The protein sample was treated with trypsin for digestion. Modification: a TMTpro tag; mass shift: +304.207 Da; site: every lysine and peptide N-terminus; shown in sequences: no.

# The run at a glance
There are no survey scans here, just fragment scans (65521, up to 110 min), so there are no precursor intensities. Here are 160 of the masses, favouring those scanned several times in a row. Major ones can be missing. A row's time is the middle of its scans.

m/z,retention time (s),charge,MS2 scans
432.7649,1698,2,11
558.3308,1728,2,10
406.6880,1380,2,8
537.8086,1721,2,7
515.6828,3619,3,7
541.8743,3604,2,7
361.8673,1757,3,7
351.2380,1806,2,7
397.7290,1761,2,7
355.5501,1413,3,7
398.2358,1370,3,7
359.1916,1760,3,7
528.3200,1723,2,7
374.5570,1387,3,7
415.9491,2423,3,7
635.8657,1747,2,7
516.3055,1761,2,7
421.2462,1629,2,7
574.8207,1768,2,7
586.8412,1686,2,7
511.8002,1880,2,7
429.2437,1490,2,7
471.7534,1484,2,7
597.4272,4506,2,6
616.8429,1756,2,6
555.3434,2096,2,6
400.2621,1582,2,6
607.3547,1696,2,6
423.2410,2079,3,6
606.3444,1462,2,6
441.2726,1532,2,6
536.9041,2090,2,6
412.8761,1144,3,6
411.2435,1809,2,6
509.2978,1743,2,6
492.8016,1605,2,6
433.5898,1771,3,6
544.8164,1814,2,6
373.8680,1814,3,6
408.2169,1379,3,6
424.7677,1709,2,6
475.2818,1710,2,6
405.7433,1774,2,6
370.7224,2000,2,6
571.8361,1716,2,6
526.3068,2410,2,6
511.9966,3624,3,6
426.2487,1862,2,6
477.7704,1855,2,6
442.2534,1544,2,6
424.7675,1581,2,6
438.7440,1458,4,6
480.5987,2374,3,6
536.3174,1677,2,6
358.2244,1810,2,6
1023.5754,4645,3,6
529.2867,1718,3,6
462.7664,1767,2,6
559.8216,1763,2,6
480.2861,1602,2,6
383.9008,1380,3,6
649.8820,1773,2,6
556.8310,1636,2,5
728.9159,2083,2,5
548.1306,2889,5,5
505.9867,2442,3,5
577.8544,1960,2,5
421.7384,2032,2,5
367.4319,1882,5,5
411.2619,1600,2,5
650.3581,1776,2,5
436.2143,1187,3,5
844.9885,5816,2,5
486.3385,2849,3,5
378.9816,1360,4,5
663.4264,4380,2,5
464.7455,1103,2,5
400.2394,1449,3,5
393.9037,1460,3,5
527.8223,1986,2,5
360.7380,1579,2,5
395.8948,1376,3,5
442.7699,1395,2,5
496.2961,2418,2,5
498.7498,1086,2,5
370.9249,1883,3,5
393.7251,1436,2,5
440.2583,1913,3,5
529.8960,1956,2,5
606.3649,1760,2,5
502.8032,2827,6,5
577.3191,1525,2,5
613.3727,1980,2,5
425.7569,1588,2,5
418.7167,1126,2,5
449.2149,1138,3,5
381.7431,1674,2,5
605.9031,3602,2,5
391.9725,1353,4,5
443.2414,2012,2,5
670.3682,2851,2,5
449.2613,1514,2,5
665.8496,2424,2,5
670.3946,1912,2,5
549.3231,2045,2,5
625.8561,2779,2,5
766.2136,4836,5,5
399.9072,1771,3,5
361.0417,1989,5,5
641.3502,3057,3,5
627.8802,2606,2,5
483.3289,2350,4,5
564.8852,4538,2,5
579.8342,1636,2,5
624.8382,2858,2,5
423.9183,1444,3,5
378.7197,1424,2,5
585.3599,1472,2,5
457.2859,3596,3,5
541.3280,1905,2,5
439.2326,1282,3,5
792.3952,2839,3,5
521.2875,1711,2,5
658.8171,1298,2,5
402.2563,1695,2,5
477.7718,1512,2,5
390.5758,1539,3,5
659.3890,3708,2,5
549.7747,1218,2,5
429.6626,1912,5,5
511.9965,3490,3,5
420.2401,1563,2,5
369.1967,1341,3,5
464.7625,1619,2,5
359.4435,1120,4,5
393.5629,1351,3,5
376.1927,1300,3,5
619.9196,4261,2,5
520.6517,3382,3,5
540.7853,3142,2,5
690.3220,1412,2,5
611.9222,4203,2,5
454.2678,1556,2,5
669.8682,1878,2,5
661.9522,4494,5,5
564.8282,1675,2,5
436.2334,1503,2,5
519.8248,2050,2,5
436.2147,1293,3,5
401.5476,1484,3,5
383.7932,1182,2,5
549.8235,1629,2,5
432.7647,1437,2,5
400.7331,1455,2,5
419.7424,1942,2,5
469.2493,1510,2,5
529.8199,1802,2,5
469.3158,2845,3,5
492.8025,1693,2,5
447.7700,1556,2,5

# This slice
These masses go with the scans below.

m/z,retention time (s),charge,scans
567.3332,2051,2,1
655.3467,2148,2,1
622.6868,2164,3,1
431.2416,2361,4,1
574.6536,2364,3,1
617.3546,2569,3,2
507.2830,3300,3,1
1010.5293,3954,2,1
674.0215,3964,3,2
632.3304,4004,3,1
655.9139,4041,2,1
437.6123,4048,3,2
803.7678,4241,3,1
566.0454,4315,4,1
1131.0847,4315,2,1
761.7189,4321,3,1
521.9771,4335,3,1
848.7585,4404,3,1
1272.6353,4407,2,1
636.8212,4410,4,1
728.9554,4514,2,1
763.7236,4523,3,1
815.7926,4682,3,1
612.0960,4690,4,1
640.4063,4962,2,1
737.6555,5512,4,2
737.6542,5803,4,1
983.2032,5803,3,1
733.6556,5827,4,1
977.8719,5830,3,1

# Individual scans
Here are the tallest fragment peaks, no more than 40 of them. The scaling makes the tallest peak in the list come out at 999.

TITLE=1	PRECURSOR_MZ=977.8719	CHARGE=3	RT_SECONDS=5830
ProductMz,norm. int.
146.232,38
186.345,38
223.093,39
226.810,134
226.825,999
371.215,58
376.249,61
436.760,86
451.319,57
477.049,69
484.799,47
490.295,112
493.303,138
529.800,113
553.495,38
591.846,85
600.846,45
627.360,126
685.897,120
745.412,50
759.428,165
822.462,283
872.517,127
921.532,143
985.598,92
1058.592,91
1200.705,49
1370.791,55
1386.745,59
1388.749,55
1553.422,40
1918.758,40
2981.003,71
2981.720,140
Labelled peaks: 376.25 [b1], 451.32 [y1], 490.30 [b2], 529.80 [y7²⁺], 759.43 [b5], 822.46 [y5], 872.52 [b6], 921.53 [y6], 985.60 [b7], 1058.59 [y7], 1370.79 [b11]
Call: ANPTALLQSAVMMLQHVGENAK (near certain, 99%)

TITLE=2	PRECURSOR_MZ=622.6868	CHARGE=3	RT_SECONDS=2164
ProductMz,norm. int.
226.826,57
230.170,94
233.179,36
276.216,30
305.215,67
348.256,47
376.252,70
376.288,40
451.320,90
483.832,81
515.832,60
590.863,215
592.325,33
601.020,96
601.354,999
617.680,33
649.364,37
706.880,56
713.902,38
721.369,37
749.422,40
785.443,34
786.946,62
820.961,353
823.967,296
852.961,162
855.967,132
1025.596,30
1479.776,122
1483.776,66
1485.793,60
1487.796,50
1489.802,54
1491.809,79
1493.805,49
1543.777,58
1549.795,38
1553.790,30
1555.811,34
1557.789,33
Labelled peaks: 305.22 [intact tag], 348.26 [a1], 376.25 [b1], 451.32 [y1], 483.83 [y3-CH4SO²⁺], 515.83 [y3²⁺], 592.33 [b3], 601.35 [precursor-CH4SO³⁺], 721.37 [b4]
Call: ASEEDM(+15.99)KK (very likely, 85%)

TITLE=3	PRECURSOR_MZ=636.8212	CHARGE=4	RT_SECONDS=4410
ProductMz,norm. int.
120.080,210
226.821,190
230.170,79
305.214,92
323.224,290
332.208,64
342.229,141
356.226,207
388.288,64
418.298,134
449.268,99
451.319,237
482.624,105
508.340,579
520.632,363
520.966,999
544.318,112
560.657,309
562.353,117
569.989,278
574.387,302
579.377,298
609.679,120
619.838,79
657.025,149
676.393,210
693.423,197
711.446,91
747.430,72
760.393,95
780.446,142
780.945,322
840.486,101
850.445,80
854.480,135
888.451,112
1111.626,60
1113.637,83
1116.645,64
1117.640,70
Labelled peaks: 120.08 [imm(F)], 305.21 [intact tag], 449.27 [b2], 544.32 [y5], 562.35 [b3], 676.39 [b4], 747.43 [b5], 760.39 [y7], 888.45 [y8]
Call: SGLNAENYENFIQTDAAINR (very likely, 90%)

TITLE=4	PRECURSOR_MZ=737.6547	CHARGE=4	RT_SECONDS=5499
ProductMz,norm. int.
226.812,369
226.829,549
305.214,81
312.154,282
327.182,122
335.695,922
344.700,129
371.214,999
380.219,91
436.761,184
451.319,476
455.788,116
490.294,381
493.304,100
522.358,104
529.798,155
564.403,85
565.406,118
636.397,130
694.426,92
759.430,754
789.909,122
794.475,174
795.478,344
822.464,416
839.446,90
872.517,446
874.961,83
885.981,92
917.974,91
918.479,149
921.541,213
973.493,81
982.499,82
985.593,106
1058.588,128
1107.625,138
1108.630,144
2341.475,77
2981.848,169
Labelled peaks: 305.21 [intact tag], 451.32 [y1], 490.29 [b2], 522.36 [y2], 529.80 [y7²⁺], 636.40 [y3], 759.43 [b5], 822.46 [y5], 872.52 [b6], 885.98 [y14-CH4SO²⁺], 917.97 [y14²⁺], 918.48 [y14²⁺+i], 921.54 [y6], 973.49 [y15-NH3²⁺], 985.59 [b7], 1058.59 [y7]
Call: ANPTALLQSAVM(+15.99)MLQHVGENAK (toss-up, 50%); ANPTALLQSAVMM(+15.99)LQHVGENAK (toss-up, 50%)

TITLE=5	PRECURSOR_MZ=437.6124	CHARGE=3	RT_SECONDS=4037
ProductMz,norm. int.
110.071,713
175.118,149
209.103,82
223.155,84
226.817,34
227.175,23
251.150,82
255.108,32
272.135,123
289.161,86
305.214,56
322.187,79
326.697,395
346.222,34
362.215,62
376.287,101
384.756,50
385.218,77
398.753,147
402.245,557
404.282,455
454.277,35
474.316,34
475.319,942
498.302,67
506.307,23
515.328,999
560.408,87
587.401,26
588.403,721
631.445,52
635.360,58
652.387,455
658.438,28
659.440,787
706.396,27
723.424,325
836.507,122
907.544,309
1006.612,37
Labelled peaks: 110.07 [imm(H)], 175.12 [y1], 209.10 [internal AH], 223.16 [internal HL-CO], 227.18 [internal LL], 251.15 [internal HL], 272.14 [y2-NH3], 289.16 [y2], 305.21 [intact tag], 322.19 [internal LAH], 326.70 [y5²⁺], 362.22 [y6²⁺], 376.29 [a1], 385.22 [y3-NH3], 398.75 [b5²⁺], 402.25 [y3], 404.28 [b1], 454.28 [y8²⁺], 475.32 [b2], 498.30 [y4-NH3], 515.33 [y4], 560.41 [a3], 588.40 [b3], 631.45 [a4], 635.36 [y5-NH3], 652.39 [y5], 659.44 [b4], 706.40 [y6-NH3], 723.42 [y6], 836.51 [y7], 907.54 [y8]
Call: VALAHLLNR (near certain, 99%)

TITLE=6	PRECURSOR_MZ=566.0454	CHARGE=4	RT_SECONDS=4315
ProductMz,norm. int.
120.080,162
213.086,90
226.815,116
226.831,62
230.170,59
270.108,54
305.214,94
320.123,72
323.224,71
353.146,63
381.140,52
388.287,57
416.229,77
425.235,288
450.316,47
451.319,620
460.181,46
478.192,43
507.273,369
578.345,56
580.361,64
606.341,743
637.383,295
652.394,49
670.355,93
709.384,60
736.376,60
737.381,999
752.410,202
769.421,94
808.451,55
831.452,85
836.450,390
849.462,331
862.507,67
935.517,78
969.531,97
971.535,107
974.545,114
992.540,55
Labelled peaks: 120.08 [imm(F)], 213.09 [internal PD], 270.11 [internal PDG], 305.21 [intact tag], 320.12 [internal GFD], 416.23 [y5-H2O²⁺], 425.24 [y5²⁺], 451.32 [y1], 507.27 [b2], 578.35 [a3], 580.36 [y2], 606.34 [b3], 637.38 [y3], 709.38 [a4], 737.38 [b4], 752.41 [y4], 808.45 [a5], 831.45 [y5-H2O], 836.45 [b5], 849.46 [y5], 935.52 [b6], 992.54 [b7]
Call: SDVMVVGFDGTPDGEK (near certain, 99%)

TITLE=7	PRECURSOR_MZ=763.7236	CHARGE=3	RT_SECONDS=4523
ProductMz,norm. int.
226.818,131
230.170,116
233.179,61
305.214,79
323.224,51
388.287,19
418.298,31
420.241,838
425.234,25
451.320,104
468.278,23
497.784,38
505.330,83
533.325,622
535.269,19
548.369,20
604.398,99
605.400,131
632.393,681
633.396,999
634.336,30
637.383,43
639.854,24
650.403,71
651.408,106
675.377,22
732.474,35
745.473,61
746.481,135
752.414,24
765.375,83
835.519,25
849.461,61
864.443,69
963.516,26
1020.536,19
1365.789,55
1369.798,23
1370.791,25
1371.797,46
Compared with scan 6, this peptide measures about 28.00 Da heavier. Recurring here: that scan's y1, y3, y4, y5 and y5²⁺. Moved by the same mass: scan 6's b2 to 535.27, b3 to 634.34, b4 to 765.38, b5 to 864.44, b6 to 963.52.
Labelled peaks: 305.21 [intact tag], 420.24 [b1], 425.23 [y5²⁺], 451.32 [y1], 535.27 [b2], 634.34 [b3], 637.38 [y3], 752.41 [y4], 765.38 [b4], 849.46 [y5], 864.44 [b5], 963.52 [b6], 1020.54 [b7]
Call: S(+27.99)DVMVVGFDGTPDGEK (very likely, 90%)

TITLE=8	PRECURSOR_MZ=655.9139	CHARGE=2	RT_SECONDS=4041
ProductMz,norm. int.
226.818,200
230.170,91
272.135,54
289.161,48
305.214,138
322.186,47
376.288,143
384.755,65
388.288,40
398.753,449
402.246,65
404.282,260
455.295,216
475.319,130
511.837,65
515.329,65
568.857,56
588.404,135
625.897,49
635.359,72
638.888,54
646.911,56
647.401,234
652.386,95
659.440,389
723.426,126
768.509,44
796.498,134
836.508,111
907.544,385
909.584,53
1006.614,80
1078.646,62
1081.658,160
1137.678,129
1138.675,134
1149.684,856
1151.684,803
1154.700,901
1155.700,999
Same neutral mass as scan 5, in a different charge state and at about the same time. The peaks in common include that scan's b5²⁺, y2, y3, y4, y5, y6, y7 and y8.
Labelled peaks: 272.14 [y2-NH3], 289.16 [y2], 305.21 [intact tag], 322.19 [internal LAH], 376.29 [a1], 398.75 [b5²⁺], 402.25 [y3], 404.28 [b1], 455.30 [b6²⁺], 475.32 [b2], 511.84 [b7²⁺], 515.33 [y4], 568.86 [b8²⁺], 588.40 [b3], 635.36 [y5-NH3], 646.91 [precursor-H2O²⁺], 647.40 [precursor-NH3²⁺], 652.39 [y5], 659.44 [b4], 723.43 [y6], 768.51 [a5], 796.50 [b5], 836.51 [y7], 907.54 [y8], 909.58 [b6]
Call: VALAHLLNR (near certain, 99%)

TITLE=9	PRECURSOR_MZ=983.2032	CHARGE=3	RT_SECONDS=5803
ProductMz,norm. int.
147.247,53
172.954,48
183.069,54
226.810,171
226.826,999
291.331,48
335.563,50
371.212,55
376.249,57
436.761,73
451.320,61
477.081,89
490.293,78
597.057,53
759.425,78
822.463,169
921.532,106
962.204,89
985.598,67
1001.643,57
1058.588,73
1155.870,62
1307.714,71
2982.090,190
Labelled peaks: 376.25 [b1], 451.32 [y1], 490.29 [b2], 759.43 [b5], 822.46 [y5], 921.53 [y6], 985.60 [b7], 1058.59 [y7]
Call: ANPTALLQSAVMM(+15.99)LQHVGENAK (toss-up, 45%); ANPTALLQSAVM(+15.99)MLQHVGENAK (toss-up, 45%)

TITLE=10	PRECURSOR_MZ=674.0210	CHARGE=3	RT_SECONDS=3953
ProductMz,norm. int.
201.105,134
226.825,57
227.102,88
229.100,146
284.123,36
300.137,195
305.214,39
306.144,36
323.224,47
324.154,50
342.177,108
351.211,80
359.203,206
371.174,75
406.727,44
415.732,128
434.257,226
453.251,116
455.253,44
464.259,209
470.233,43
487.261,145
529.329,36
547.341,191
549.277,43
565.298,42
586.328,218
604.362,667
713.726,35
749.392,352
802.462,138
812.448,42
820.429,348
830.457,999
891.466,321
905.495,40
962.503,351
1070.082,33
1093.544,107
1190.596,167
Labelled peaks: 201.11 [internal PM-CO], 227.10 [internal PE], 229.10 [internal PM], 284.12 [internal GPE], 300.14 [internal PMA], 305.21 [intact tag], 306.14 [internal AAY], 324.15 [internal PEP], 342.18 [y3-NH3], 359.20 [y3], 371.17 [internal PMAA], 434.26 [b1], 470.23 [y4-NH3], 487.26 [y4], 529.33 [b2-H2O], 547.34 [b2], 586.33 [y5], 604.36 [b3], 749.39 [y6], 802.46 [a5], 812.45 [b5-H2O], 820.43 [y7], 830.46 [b5], 891.47 [y8], 962.50 [y9], 1093.54 [y10], 1190.60 [y11]
Call: ELGPEPMAAAYVQPSR (near certain, 99%)

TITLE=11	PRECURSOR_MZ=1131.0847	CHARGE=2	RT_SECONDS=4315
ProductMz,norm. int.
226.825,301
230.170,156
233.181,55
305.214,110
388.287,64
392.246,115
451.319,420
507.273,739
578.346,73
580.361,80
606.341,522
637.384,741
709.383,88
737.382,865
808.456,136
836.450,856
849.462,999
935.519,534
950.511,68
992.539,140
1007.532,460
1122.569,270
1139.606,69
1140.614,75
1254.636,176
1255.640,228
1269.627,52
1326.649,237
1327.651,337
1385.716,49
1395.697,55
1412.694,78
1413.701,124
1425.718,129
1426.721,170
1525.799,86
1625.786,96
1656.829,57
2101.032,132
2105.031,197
Same neutral mass as scan 6, at another charge and at about the same time. Shared peaks include that scan's b4, b5, b6, b7, y1, y2, y3 and y5.
Labelled peaks: 305.21 [intact tag], 392.25 [b1], 451.32 [y1], 507.27 [b2], 578.35 [a3], 580.36 [y2], 606.34 [b3], 637.38 [y3], 709.38 [a4], 737.38 [b4], 808.46 [a5], 836.45 [b5], 849.46 [y5], 935.52 [b6], 950.51 [y6], 992.54 [b7], 1007.53 [y7], 1122.57 [y8], 1139.61 [b8], 1140.61 [b8+i], 1254.64 [b9], 1255.64 [b9+i], 1269.63 [y9], 1326.65 [y10], 1327.65 [y10+i], 1412.69 [b11], 1413.70 [b11+i], 1425.72 [y11], 1426.72 [y11+i]
Call: SDVMVVGFDGTPDGEK (near certain, 99%)

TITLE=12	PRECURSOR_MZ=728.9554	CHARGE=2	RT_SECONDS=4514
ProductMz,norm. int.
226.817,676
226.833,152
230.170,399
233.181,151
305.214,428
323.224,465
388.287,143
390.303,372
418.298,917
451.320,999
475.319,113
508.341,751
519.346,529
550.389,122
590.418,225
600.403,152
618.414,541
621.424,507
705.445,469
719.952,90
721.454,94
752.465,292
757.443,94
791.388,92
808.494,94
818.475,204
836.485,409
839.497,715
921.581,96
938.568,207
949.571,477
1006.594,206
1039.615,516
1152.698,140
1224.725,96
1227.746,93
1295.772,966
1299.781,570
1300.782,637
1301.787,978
Labelled peaks: 305.21 [intact tag], 390.30 [a1], 418.30 [b1], 451.32 [y1], 508.34 [y2], 519.35 [b2], 590.42 [a3], 600.40 [b3-H2O], 618.41 [b3], 621.42 [y3], 705.45 [b4], 719.95 [precursor-H2O²⁺], 752.47 [y4], 808.49 [a5], 818.48 [b5-H2O], 836.49 [b5], 839.50 [y5], 921.58 [a6], 938.57 [y6], 949.57 [b6], 1006.59 [b7], 1039.62 [y7]
Call: LTVSMLGK (near certain, 99%)

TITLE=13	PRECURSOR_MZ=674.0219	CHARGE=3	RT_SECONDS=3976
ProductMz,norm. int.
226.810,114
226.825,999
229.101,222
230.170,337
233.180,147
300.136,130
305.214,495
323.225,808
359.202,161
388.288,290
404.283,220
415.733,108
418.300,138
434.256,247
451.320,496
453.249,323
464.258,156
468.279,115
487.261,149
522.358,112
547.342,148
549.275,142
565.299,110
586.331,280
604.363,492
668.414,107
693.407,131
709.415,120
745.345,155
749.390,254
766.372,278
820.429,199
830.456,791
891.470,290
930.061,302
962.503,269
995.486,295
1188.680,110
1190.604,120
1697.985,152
Same precursor as scan 10 and at about the same time. The peaks in common include that scan's y3, y4, y5, y6, y7, y8, y9 and y11.
Labelled peaks: 300.14 [internal PMA], 305.21 [intact tag], 359.20 [y3], 434.26 [b1], 487.26 [y4], 547.34 [b2], 586.33 [y5], 604.36 [b3], 749.39 [y6], 820.43 [y7], 830.46 [b5], 891.47 [y8], 962.50 [y9], 1190.60 [y11]
Call: ELGPEPMAAAYVQPSR (near certain, 99%)

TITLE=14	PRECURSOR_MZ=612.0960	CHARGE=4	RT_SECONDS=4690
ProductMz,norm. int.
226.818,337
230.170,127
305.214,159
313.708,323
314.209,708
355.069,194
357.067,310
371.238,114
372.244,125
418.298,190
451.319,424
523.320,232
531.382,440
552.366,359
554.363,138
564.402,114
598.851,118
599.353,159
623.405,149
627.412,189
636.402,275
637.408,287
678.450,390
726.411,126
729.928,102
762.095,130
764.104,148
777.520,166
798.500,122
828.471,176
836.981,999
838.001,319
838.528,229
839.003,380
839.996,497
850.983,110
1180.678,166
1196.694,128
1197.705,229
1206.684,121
Labelled peaks: 305.21 [intact tag], 418.30 [b1], 451.32 [y1], 531.38 [b2], 552.37 [y2], 623.41 [y3], 678.45 [b3], 777.52 [b4]
Call: LIFVSNPNNPTGTYATK (very likely, 90%)

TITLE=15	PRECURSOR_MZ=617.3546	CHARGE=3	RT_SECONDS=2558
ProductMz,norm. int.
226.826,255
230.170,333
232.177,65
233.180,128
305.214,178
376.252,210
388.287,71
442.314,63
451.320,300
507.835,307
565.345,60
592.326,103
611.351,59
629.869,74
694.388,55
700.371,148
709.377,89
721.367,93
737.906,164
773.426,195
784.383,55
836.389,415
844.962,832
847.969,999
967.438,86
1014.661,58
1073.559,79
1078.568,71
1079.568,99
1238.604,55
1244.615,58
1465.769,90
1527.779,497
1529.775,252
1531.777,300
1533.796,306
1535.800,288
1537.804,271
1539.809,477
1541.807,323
Compared with scan 2, this peptide measures about 16.00 Da lighter. Shared peaks include that scan's b1, b3, b4 and y1. Shifted by that mass, divided by the ion's charge: scan 2's y3²⁺ to 507.84.
Labelled peaks: 305.21 [intact tag], 376.25 [b1], 442.31 [y2²⁺], 451.32 [y1], 507.84 [y3²⁺], 565.35 [y4²⁺], 592.33 [b3], 611.35 [precursor-H2O³⁺], 629.87 [y5²⁺], 694.39 [y6²⁺], 700.37 [b7²⁺], 721.37 [b4], 737.91 [y7²⁺], 836.39 [b5], 967.44 [b6], 1014.66 [y3]
Call: ASEEDMKK (near certain, 99%)

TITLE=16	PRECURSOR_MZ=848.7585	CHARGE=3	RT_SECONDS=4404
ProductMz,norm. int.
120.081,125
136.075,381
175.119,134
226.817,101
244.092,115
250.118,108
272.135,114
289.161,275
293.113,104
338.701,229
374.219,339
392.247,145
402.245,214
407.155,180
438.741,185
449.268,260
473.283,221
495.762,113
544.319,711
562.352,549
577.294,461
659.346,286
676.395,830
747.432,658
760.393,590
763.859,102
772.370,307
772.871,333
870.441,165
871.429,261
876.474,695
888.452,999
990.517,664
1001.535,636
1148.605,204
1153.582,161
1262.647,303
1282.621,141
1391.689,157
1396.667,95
Same neutral mass as scan 3, in a different charge state and at about the same time. Recurring here: that scan's b2, b3, b4, b5, y5, y7 and y8.
Labelled peaks: 120.08 [imm(F)], 136.08 [imm(Y)], 175.12 [y1], 244.09 [internal EN], 272.14 [y2-NH3], 289.16 [y2], 293.11 [internal YE], 392.25 [b1], 402.25 [y3], 407.16 [internal ENY], 449.27 [b2], 473.28 [y4], 544.32 [y5], 562.35 [b3], 659.35 [y6], 676.40 [b4], 747.43 [b5], 760.39 [y7], 870.44 [y8-H2O], 871.43 [y8-NH3], 876.47 [b6], 888.45 [y8], 990.52 [b7], 1001.54 [y9], 1148.61 [y10], 1153.58 [b8], 1262.65 [y11], 1282.62 [b9], 1391.69 [y12], 1396.67 [b10]
Call: SGLNAENYENFIQTDAAINR (near certain, 99%)

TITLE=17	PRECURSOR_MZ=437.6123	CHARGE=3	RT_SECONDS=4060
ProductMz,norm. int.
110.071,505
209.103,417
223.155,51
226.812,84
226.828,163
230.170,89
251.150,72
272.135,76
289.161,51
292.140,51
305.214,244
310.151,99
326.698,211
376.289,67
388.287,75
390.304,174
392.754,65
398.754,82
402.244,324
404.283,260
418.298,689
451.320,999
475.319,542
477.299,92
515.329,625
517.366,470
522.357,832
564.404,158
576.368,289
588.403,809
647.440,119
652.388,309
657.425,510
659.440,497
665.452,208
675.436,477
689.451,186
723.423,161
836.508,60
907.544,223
The same precursor as scan 5 and at about the same time. Shared peaks include scan 5's y2, y3, y4, y5, y5²⁺, y6, y7 and y8.
Labelled peaks: 110.07 [imm(H)], 209.10 [internal AH], 223.16 [internal HL-CO], 251.15 [internal HL], 272.14 [y2-NH3], 289.16 [y2], 305.21 [intact tag], 326.70 [y5²⁺], 376.29 [a1], 398.75 [b5²⁺], 402.24 [y3], 404.28 [b1], 475.32 [b2], 515.33 [y4], 588.40 [b3], 652.39 [y5], 659.44 [b4], 723.42 [y6], 836.51 [y7], 907.54 [y8]
Call: VALAHLLNR (near certain, 99%)

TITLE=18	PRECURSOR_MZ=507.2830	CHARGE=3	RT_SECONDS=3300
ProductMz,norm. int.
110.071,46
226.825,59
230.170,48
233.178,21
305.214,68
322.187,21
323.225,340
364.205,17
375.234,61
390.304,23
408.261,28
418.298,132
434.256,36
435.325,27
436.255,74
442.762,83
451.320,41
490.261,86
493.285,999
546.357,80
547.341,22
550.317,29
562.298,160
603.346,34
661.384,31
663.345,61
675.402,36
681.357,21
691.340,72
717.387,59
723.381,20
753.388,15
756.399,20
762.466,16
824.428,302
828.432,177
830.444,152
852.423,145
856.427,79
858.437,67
Labelled peaks: 305.21 [intact tag], 375.23 [y3], 390.30 [a1], 418.30 [b1], 490.26 [y4], 546.36 [b2], 603.35 [y5], 675.40 [b3], 717.39 [y6]
Call: LQEQNIDSLR (near certain, 99%)

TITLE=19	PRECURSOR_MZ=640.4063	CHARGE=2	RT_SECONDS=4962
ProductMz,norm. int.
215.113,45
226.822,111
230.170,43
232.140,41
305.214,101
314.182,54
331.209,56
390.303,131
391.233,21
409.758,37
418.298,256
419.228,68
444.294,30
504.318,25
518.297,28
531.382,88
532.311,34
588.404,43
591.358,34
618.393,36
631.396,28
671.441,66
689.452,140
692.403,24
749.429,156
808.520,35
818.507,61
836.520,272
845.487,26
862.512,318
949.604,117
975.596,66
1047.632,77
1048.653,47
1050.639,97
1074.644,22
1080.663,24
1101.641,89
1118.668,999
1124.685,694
Labelled peaks: 215.11 [y2-NH3], 232.14 [y2], 305.21 [intact tag], 314.18 [y3-NH3], 331.21 [y3], 390.30 [a1], 418.30 [b1], 419.23 [internal IGTF], 444.29 [y4], 531.38 [b2], 588.40 [b3], 591.36 [y5], 631.40 [precursor-H2O²⁺], 671.44 [b4-H2O], 689.45 [b4], 692.40 [y6], 749.43 [y7], 808.52 [a5], 818.51 [b5-H2O], 836.52 [b5], 845.49 [y8-NH3], 862.51 [y8], 949.60 [b6]
Call: IIGTFIVGR (near certain, 99%)

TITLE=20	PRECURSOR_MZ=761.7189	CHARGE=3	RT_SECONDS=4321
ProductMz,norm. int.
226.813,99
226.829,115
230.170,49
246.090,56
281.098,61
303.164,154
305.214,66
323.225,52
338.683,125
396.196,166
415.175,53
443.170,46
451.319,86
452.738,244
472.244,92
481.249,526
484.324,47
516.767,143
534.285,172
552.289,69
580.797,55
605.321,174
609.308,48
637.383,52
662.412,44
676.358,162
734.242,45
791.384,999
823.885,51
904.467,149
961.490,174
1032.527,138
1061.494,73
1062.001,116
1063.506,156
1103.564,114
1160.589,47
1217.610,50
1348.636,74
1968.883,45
Labelled peaks: 305.21 [intact tag], 451.32 [y1], 637.38 [y3], 1348.64 [y10]
Call: SDVMVVGFDGTPDGEK with a sodium ion in place of a proton (+21.982 Da); the site is not settled (toss-up, 40%)

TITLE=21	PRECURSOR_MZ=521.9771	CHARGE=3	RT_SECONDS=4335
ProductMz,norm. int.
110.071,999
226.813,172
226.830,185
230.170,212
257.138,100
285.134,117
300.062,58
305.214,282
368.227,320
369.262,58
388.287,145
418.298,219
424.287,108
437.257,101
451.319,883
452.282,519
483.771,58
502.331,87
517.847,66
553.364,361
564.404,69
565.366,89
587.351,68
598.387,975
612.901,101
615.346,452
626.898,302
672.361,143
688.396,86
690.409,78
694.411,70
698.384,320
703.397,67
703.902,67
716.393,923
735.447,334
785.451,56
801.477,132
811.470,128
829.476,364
Labelled peaks: 110.07 [imm(H)], 257.14 [internal HF-CO], 285.13 [internal HF], 305.21 [intact tag], 368.23 [y3²⁺], 424.29 [a1], 451.32 [y1], 452.28 [b1], 483.77 [b5²⁺], 587.35 [a2], 598.39 [y2], 615.35 [b2], 688.40 [a3], 698.38 [b3-H2O], 716.39 [b3], 735.45 [y3], 801.48 [a4], 811.47 [b4-H2O], 829.48 [b4]
Call: FYTIHFK (near certain, 99%)

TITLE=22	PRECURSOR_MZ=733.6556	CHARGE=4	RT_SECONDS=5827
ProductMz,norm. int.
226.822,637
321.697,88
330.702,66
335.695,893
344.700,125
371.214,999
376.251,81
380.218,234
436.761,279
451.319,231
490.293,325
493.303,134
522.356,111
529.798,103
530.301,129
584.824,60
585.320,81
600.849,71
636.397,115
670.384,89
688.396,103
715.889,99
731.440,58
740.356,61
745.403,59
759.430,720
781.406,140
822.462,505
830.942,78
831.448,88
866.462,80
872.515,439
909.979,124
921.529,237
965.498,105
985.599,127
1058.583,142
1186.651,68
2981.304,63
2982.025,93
The same neutral mass as scan 1, at another charge and at about the same time. The peaks in common include scan 1's b5, b6, b7, y1, y5, y6, y7 and y7²⁺.
Labelled peaks: 376.25 [b1], 451.32 [y1], 490.29 [b2], 522.36 [y2], 529.80 [y7²⁺], 530.30 [y7²⁺+i], 584.82 [y8-H2O²⁺], 585.32 [y8-NH3²⁺], 636.40 [y3], 670.38 [b4-H2O], 688.40 [b4], 715.89 [y10²⁺], 731.44 [a5], 759.43 [b5], 781.41 [y11²⁺], 822.46 [y5], 830.94 [y12²⁺], 831.45 [y12²⁺+i], 866.46 [y13²⁺], 872.52 [b6], 909.98 [y14²⁺], 921.53 [y6], 965.50 [y15-NH3²⁺], 985.60 [b7], 1058.58 [y7], 1186.65 [y8]
Call: ANPTALLQSAVMMLQHVGENAK (near certain, 99%)

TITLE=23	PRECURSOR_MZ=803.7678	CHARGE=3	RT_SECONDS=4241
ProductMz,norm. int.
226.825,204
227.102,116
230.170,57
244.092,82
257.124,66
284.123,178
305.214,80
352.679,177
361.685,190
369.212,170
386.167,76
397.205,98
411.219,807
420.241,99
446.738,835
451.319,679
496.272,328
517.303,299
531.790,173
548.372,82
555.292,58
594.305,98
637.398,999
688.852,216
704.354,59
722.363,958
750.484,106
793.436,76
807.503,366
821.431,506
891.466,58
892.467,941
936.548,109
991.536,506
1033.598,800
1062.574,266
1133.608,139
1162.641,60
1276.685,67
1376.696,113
Labelled peaks: 227.10 [internal EP], 244.09 [internal NE], 257.12 [internal AAN], 284.12 [internal PEG], 305.21 [intact tag], 386.17 [internal AANE], 397.21 [internal PEGL], 420.24 [b1], 451.32 [y1], 517.30 [y6²⁺], 594.31 [b3], 637.40 [y2], 704.35 [b4-H2O], 722.36 [b4], 750.48 [y3], 793.44 [a5], 807.50 [y4], 821.43 [b5], 892.47 [b6], 936.55 [y5], 991.54 [b7], 1033.60 [y6], 1062.57 [b8], 1133.61 [b9], 1162.64 [y7], 1276.69 [y8], 1376.70 [b11]
Call: DSSQVAVAANEPEGLWK (near certain, 99%)

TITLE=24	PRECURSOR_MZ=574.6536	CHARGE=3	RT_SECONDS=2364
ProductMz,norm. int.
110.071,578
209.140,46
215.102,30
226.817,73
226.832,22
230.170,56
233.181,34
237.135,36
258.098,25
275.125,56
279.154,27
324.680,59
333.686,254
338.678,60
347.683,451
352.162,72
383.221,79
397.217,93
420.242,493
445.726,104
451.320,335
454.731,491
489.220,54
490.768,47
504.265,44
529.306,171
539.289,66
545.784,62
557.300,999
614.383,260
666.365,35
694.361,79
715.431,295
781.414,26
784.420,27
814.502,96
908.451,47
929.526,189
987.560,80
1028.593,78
Labelled peaks: 110.07 [imm(H)], 209.14 [internal HV-CO], 215.10 [internal VD], 237.14 [internal HV], 275.13 [internal HH], 279.15 [b2²⁺], 338.68 [b3-H2O²⁺], 347.68 [b3²⁺], 352.16 [internal HVD], 397.22 [b4²⁺], 420.24 [b1], 445.73 [b5-H2O²⁺], 451.32 [y1], 454.73 [b5²⁺], 489.22 [internal HHVD], 504.27 [b6²⁺], 529.31 [a2], 539.29 [b2-H2O], 545.78 [b7-H2O²⁺], 557.30 [b2], 614.38 [y2], 666.37 [a3], 694.36 [b3], 715.43 [y3], 814.50 [y4], 908.45 [b5], 929.53 [y5], 1028.59 [y6]
Call: DHHVDVTYK (near certain, 99%)

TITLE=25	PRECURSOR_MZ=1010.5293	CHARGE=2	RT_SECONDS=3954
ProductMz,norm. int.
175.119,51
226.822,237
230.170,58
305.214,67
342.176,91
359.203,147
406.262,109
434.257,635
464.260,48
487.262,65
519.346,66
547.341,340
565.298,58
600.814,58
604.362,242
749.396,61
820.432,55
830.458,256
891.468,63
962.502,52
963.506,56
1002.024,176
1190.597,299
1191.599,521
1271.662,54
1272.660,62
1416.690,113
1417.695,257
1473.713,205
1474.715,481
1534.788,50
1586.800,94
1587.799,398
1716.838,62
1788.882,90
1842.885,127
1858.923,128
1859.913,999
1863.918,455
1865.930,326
Same neutral mass as scan 13, at another charge and at about the same time. Shared peaks include scan 13's b5, y3, y4, y6, y7, y8, y9 and y11.
Labelled peaks: 175.12 [y1], 305.21 [intact tag], 342.18 [y3-NH3], 359.20 [y3], 406.26 [a1], 434.26 [b1], 487.26 [y4], 519.35 [a2], 547.34 [b2], 604.36 [b3], 749.40 [y6], 820.43 [y7], 830.46 [b5], 891.47 [y8], 962.50 [y9], 963.51 [y9+i], 1190.60 [y11], 1271.66 [b10], 1272.66 [b10+i], 1416.69 [y13], 1473.71 [y14], 1586.80 [y15]
Call: ELGPEPMAAAYVQPSR (near certain, 99%)

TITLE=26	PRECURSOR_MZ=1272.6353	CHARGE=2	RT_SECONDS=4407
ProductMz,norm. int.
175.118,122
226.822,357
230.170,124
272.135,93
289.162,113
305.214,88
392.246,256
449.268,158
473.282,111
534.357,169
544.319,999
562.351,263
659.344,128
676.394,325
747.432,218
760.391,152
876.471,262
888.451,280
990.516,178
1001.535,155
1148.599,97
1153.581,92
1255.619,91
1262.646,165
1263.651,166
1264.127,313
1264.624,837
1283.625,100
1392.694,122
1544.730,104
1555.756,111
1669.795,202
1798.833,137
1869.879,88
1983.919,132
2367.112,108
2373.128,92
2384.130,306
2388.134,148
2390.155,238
Same neutral mass as scan 3, in a different charge state and at about the same time. Shared peaks include scan 3's b2, b3, b4, b5, y5, y7 and y8.
Labelled peaks: 175.12 [y1], 272.14 [y2-NH3], 289.16 [y2], 305.21 [intact tag], 392.25 [b1], 449.27 [b2], 473.28 [y4], 534.36 [a3], 544.32 [y5], 562.35 [b3], 659.34 [y6], 676.39 [b4], 747.43 [b5], 760.39 [y7], 876.47 [b6], 888.45 [y8], 990.52 [b7], 1001.54 [y9], 1148.60 [y10], 1153.58 [b8], 1262.65 [y11], 1263.65 [y11+i], 1264.13 [precursor-NH3²⁺], 1264.62 [precursor-NH3²⁺+i], 1983.92 [b15-NH3]
Call: SGLNAENYENFIQTDAAINR (near certain, 99%)

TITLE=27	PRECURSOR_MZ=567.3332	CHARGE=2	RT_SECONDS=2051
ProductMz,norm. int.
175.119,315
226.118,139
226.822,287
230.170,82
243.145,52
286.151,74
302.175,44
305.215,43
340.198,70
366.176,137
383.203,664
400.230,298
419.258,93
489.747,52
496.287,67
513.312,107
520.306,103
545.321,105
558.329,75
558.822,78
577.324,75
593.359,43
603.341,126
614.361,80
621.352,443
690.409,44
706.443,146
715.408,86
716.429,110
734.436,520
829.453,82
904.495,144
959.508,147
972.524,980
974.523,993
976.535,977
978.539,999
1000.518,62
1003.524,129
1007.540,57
Labelled peaks: 175.12 [y1], 286.15 [y2-NH3], 305.22 [intact tag], 383.20 [y3-NH3], 400.23 [y3], 419.26 [b1], 496.29 [y4-NH3], 513.31 [y4], 520.31 [b2], 558.33 [precursor-H2O²⁺], 558.82 [precursor-NH3²⁺], 593.36 [a3], 603.34 [b3-H2O], 614.36 [y5], 621.35 [b3], 706.44 [a4], 715.41 [y6], 716.43 [b4-H2O], 734.44 [b4]
Call: NTTLPQR (near certain, 99%)

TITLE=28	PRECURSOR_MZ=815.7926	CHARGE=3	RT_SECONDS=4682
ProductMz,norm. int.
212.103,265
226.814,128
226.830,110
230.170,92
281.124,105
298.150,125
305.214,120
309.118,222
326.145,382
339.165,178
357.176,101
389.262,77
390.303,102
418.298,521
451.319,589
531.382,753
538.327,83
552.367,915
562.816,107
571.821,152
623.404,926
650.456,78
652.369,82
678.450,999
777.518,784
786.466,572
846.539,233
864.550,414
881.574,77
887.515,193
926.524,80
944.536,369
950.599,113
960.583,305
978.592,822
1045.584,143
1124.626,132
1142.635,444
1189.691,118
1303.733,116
The same neutral mass as scan 14, in a different charge state and at about the same time. Recurring here: scan 14's b1, b2, b3, b4, y1, y2 and y3.
Labelled peaks: 212.10 [internal NP], 305.21 [intact tag], 326.15 [internal NPN], 357.18 [internal PTGT], 390.30 [a1], 418.30 [b1], 451.32 [y1], 531.38 [b2], 552.37 [y2], 562.82 [y8-H2O²⁺], 571.82 [y8²⁺], 623.40 [y3], 650.46 [a3], 678.45 [b3], 777.52 [b4], 786.47 [y4], 846.54 [b5-H2O], 864.55 [b5], 887.52 [y5], 926.52 [y6-H2O], 944.54 [y6], 950.60 [a6], 960.58 [b6-H2O], 978.59 [b6], 1045.58 [y7], 1124.63 [y8-H2O], 1142.64 [y8], 1189.69 [b8], 1303.73 [b9]
Call: LIFVSNPNNPTGTYATK (near certain, 99%)

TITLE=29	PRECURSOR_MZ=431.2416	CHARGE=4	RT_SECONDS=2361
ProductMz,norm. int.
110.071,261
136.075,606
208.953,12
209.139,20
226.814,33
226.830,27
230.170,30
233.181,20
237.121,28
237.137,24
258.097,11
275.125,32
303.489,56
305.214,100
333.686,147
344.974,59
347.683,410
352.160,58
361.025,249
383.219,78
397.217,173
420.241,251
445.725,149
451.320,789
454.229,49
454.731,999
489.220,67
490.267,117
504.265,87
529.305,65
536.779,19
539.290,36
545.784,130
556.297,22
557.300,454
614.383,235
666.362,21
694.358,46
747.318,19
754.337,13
Same neutral mass as scan 24, at another charge and at about the same time. The peaks in common include scan 24's b2, b3, b3²⁺, b4²⁺, b5²⁺, b6²⁺, y1 and y2.
Labelled peaks: 110.07 [imm(H)], 136.08 [imm(Y)], 209.14 [internal HV-CO], 237.14 [internal HV], 275.13 [internal HH], 303.49 [b5³⁺], 305.21 [intact tag], 347.68 [b3²⁺], 352.16 [internal HVD], 397.22 [b4²⁺], 420.24 [b1], 445.73 [b5-H2O²⁺], 451.32 [y1], 454.73 [b5²⁺], 489.22 [internal HHVD], 504.27 [b6²⁺], 529.31 [a2], 539.29 [b2-H2O], 545.78 [b7-H2O²⁺], 557.30 [b2], 614.38 [y2], 666.36 [a3], 694.36 [b3]
Call: DHHVDVTYK (near certain, 99%)

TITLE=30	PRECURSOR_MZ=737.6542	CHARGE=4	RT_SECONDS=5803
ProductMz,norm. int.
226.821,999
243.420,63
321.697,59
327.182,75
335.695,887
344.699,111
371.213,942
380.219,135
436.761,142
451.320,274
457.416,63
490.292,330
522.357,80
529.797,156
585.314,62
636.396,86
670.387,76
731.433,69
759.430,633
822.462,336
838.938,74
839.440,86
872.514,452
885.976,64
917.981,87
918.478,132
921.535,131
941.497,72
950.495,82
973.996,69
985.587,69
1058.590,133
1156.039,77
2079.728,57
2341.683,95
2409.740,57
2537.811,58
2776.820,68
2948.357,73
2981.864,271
Against scan 1, this peptide measures about 15.99 Da heavier. Recurring here: scan 1's b5, b6, b7, y1, y5, y6, y7 and y7²⁺.
Labelled peaks: 451.32 [y1], 490.29 [b2], 522.36 [y2], 529.80 [y7²⁺], 585.31 [y8-NH3²⁺], 636.40 [y3], 670.39 [b4-H2O], 731.43 [a5], 759.43 [b5], 822.46 [y5], 838.94 [y12²⁺], 839.44 [y12²⁺+i], 872.51 [b6], 885.98 [y14-CH4SO²⁺], 917.98 [y14²⁺], 918.48 [y14²⁺+i], 921.54 [y6], 985.59 [b7], 1058.59 [y7]
Call: ANPTALLQSAVMM(+15.99)LQHVGENAK (toss-up, 55%); ANPTALLQSAVM(+15.99)MLQHVGENAK (toss-up, 45%)

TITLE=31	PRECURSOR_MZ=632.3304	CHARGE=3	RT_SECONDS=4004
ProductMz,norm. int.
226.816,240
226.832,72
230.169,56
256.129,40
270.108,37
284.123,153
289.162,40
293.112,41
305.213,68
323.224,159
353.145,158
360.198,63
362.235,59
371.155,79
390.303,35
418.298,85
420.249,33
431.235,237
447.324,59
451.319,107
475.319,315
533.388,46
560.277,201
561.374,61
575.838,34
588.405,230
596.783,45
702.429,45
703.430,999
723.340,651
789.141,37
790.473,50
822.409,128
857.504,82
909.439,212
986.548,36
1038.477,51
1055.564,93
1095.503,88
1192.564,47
Labelled peaks: 270.11 [internal DPG], 284.12 [internal PGE], 289.16 [y2], 293.11 [internal YE], 305.21 [intact tag], 360.20 [y3], 362.24 [b1], 371.16 [internal PGES], 431.24 [y4], 447.32 [a2], 475.32 [b2], 560.28 [y5], 588.41 [b3], 596.78 [y11²⁺], 703.43 [b4], 723.34 [y6], 822.41 [y7], 857.50 [b6], 909.44 [y8], 986.55 [b7], 1038.48 [y9], 1055.56 [b8-H2O], 1095.50 [y10], 1192.56 [y11]
Call: GLIDPGESVYEAANR (near certain, 99%)

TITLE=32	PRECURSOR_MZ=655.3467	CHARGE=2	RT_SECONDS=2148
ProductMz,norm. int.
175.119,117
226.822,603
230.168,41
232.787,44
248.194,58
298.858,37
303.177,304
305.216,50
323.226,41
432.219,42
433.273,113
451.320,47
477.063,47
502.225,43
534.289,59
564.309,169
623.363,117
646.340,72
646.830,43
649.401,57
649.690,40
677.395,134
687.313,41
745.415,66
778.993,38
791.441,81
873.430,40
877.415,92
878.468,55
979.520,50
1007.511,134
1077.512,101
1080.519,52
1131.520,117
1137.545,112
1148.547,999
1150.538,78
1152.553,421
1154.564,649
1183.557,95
Labelled peaks: 175.12 [y1], 303.18 [y2], 305.22 [intact tag], 432.22 [y3], 433.27 [b1], 502.23 [y4-NH3], 564.31 [b2], 646.34 [precursor-H2O²⁺], 646.83 [precursor-NH3²⁺], 649.40 [a3], 677.40 [b3], 791.44 [b4], 877.42 [y7], 878.47 [b5], 979.52 [a6], 1007.51 [b6]
Call: QMINSEQR (near certain, 99%)

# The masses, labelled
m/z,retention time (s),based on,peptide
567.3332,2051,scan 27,NTTLPQR
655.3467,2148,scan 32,QMINSEQR
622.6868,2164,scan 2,ASEEDM(+15.99)KK
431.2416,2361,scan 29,DHHVDVTYK
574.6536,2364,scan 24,DHHVDVTYK
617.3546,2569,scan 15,ASEEDMKK
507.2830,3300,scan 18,LQEQNIDSLR
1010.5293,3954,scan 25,ELGPEPMAAAYVQPSR
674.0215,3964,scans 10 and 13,ELGPEPMAAAYVQPSR
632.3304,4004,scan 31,GLIDPGESVYEAANR
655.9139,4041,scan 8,VALAHLLNR
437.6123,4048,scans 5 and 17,VALAHLLNR
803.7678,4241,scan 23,DSSQVAVAANEPEGLWK
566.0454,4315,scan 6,SDVMVVGFDGTPDGEK
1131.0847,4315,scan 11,SDVMVVGFDGTPDGEK
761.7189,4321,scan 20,"SDVMVVGFDGTPDGEK, carrying a sodium ion in place of a proton (+21.982 Da) at an undetermined site (only a guess)"
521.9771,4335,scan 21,FYTIHFK
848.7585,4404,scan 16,SGLNAENYENFIQTDAAINR
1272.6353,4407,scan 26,SGLNAENYENFIQTDAAINR
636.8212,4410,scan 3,SGLNAENYENFIQTDAAINR
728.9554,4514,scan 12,LTVSMLGK
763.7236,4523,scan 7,S(+27.99)DVMVVGFDGTPDGEK
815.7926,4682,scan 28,LIFVSNPNNPTGTYATK
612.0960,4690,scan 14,LIFVSNPNNPTGTYATK
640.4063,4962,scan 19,IIGTFIVGR
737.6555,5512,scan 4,ANPTALLQSAVM(+15.99)MLQHVGENAK (site uncertain)
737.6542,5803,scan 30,ANPTALLQSAVMM(+15.99)LQHVGENAK (site uncertain)
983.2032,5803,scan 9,ANPTALLQSAVMM(+15.99)LQHVGENAK (site uncertain)
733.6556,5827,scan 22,ANPTALLQSAVMMLQHVGENAK
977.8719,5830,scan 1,ANPTALLQSAVMMLQHVGENAK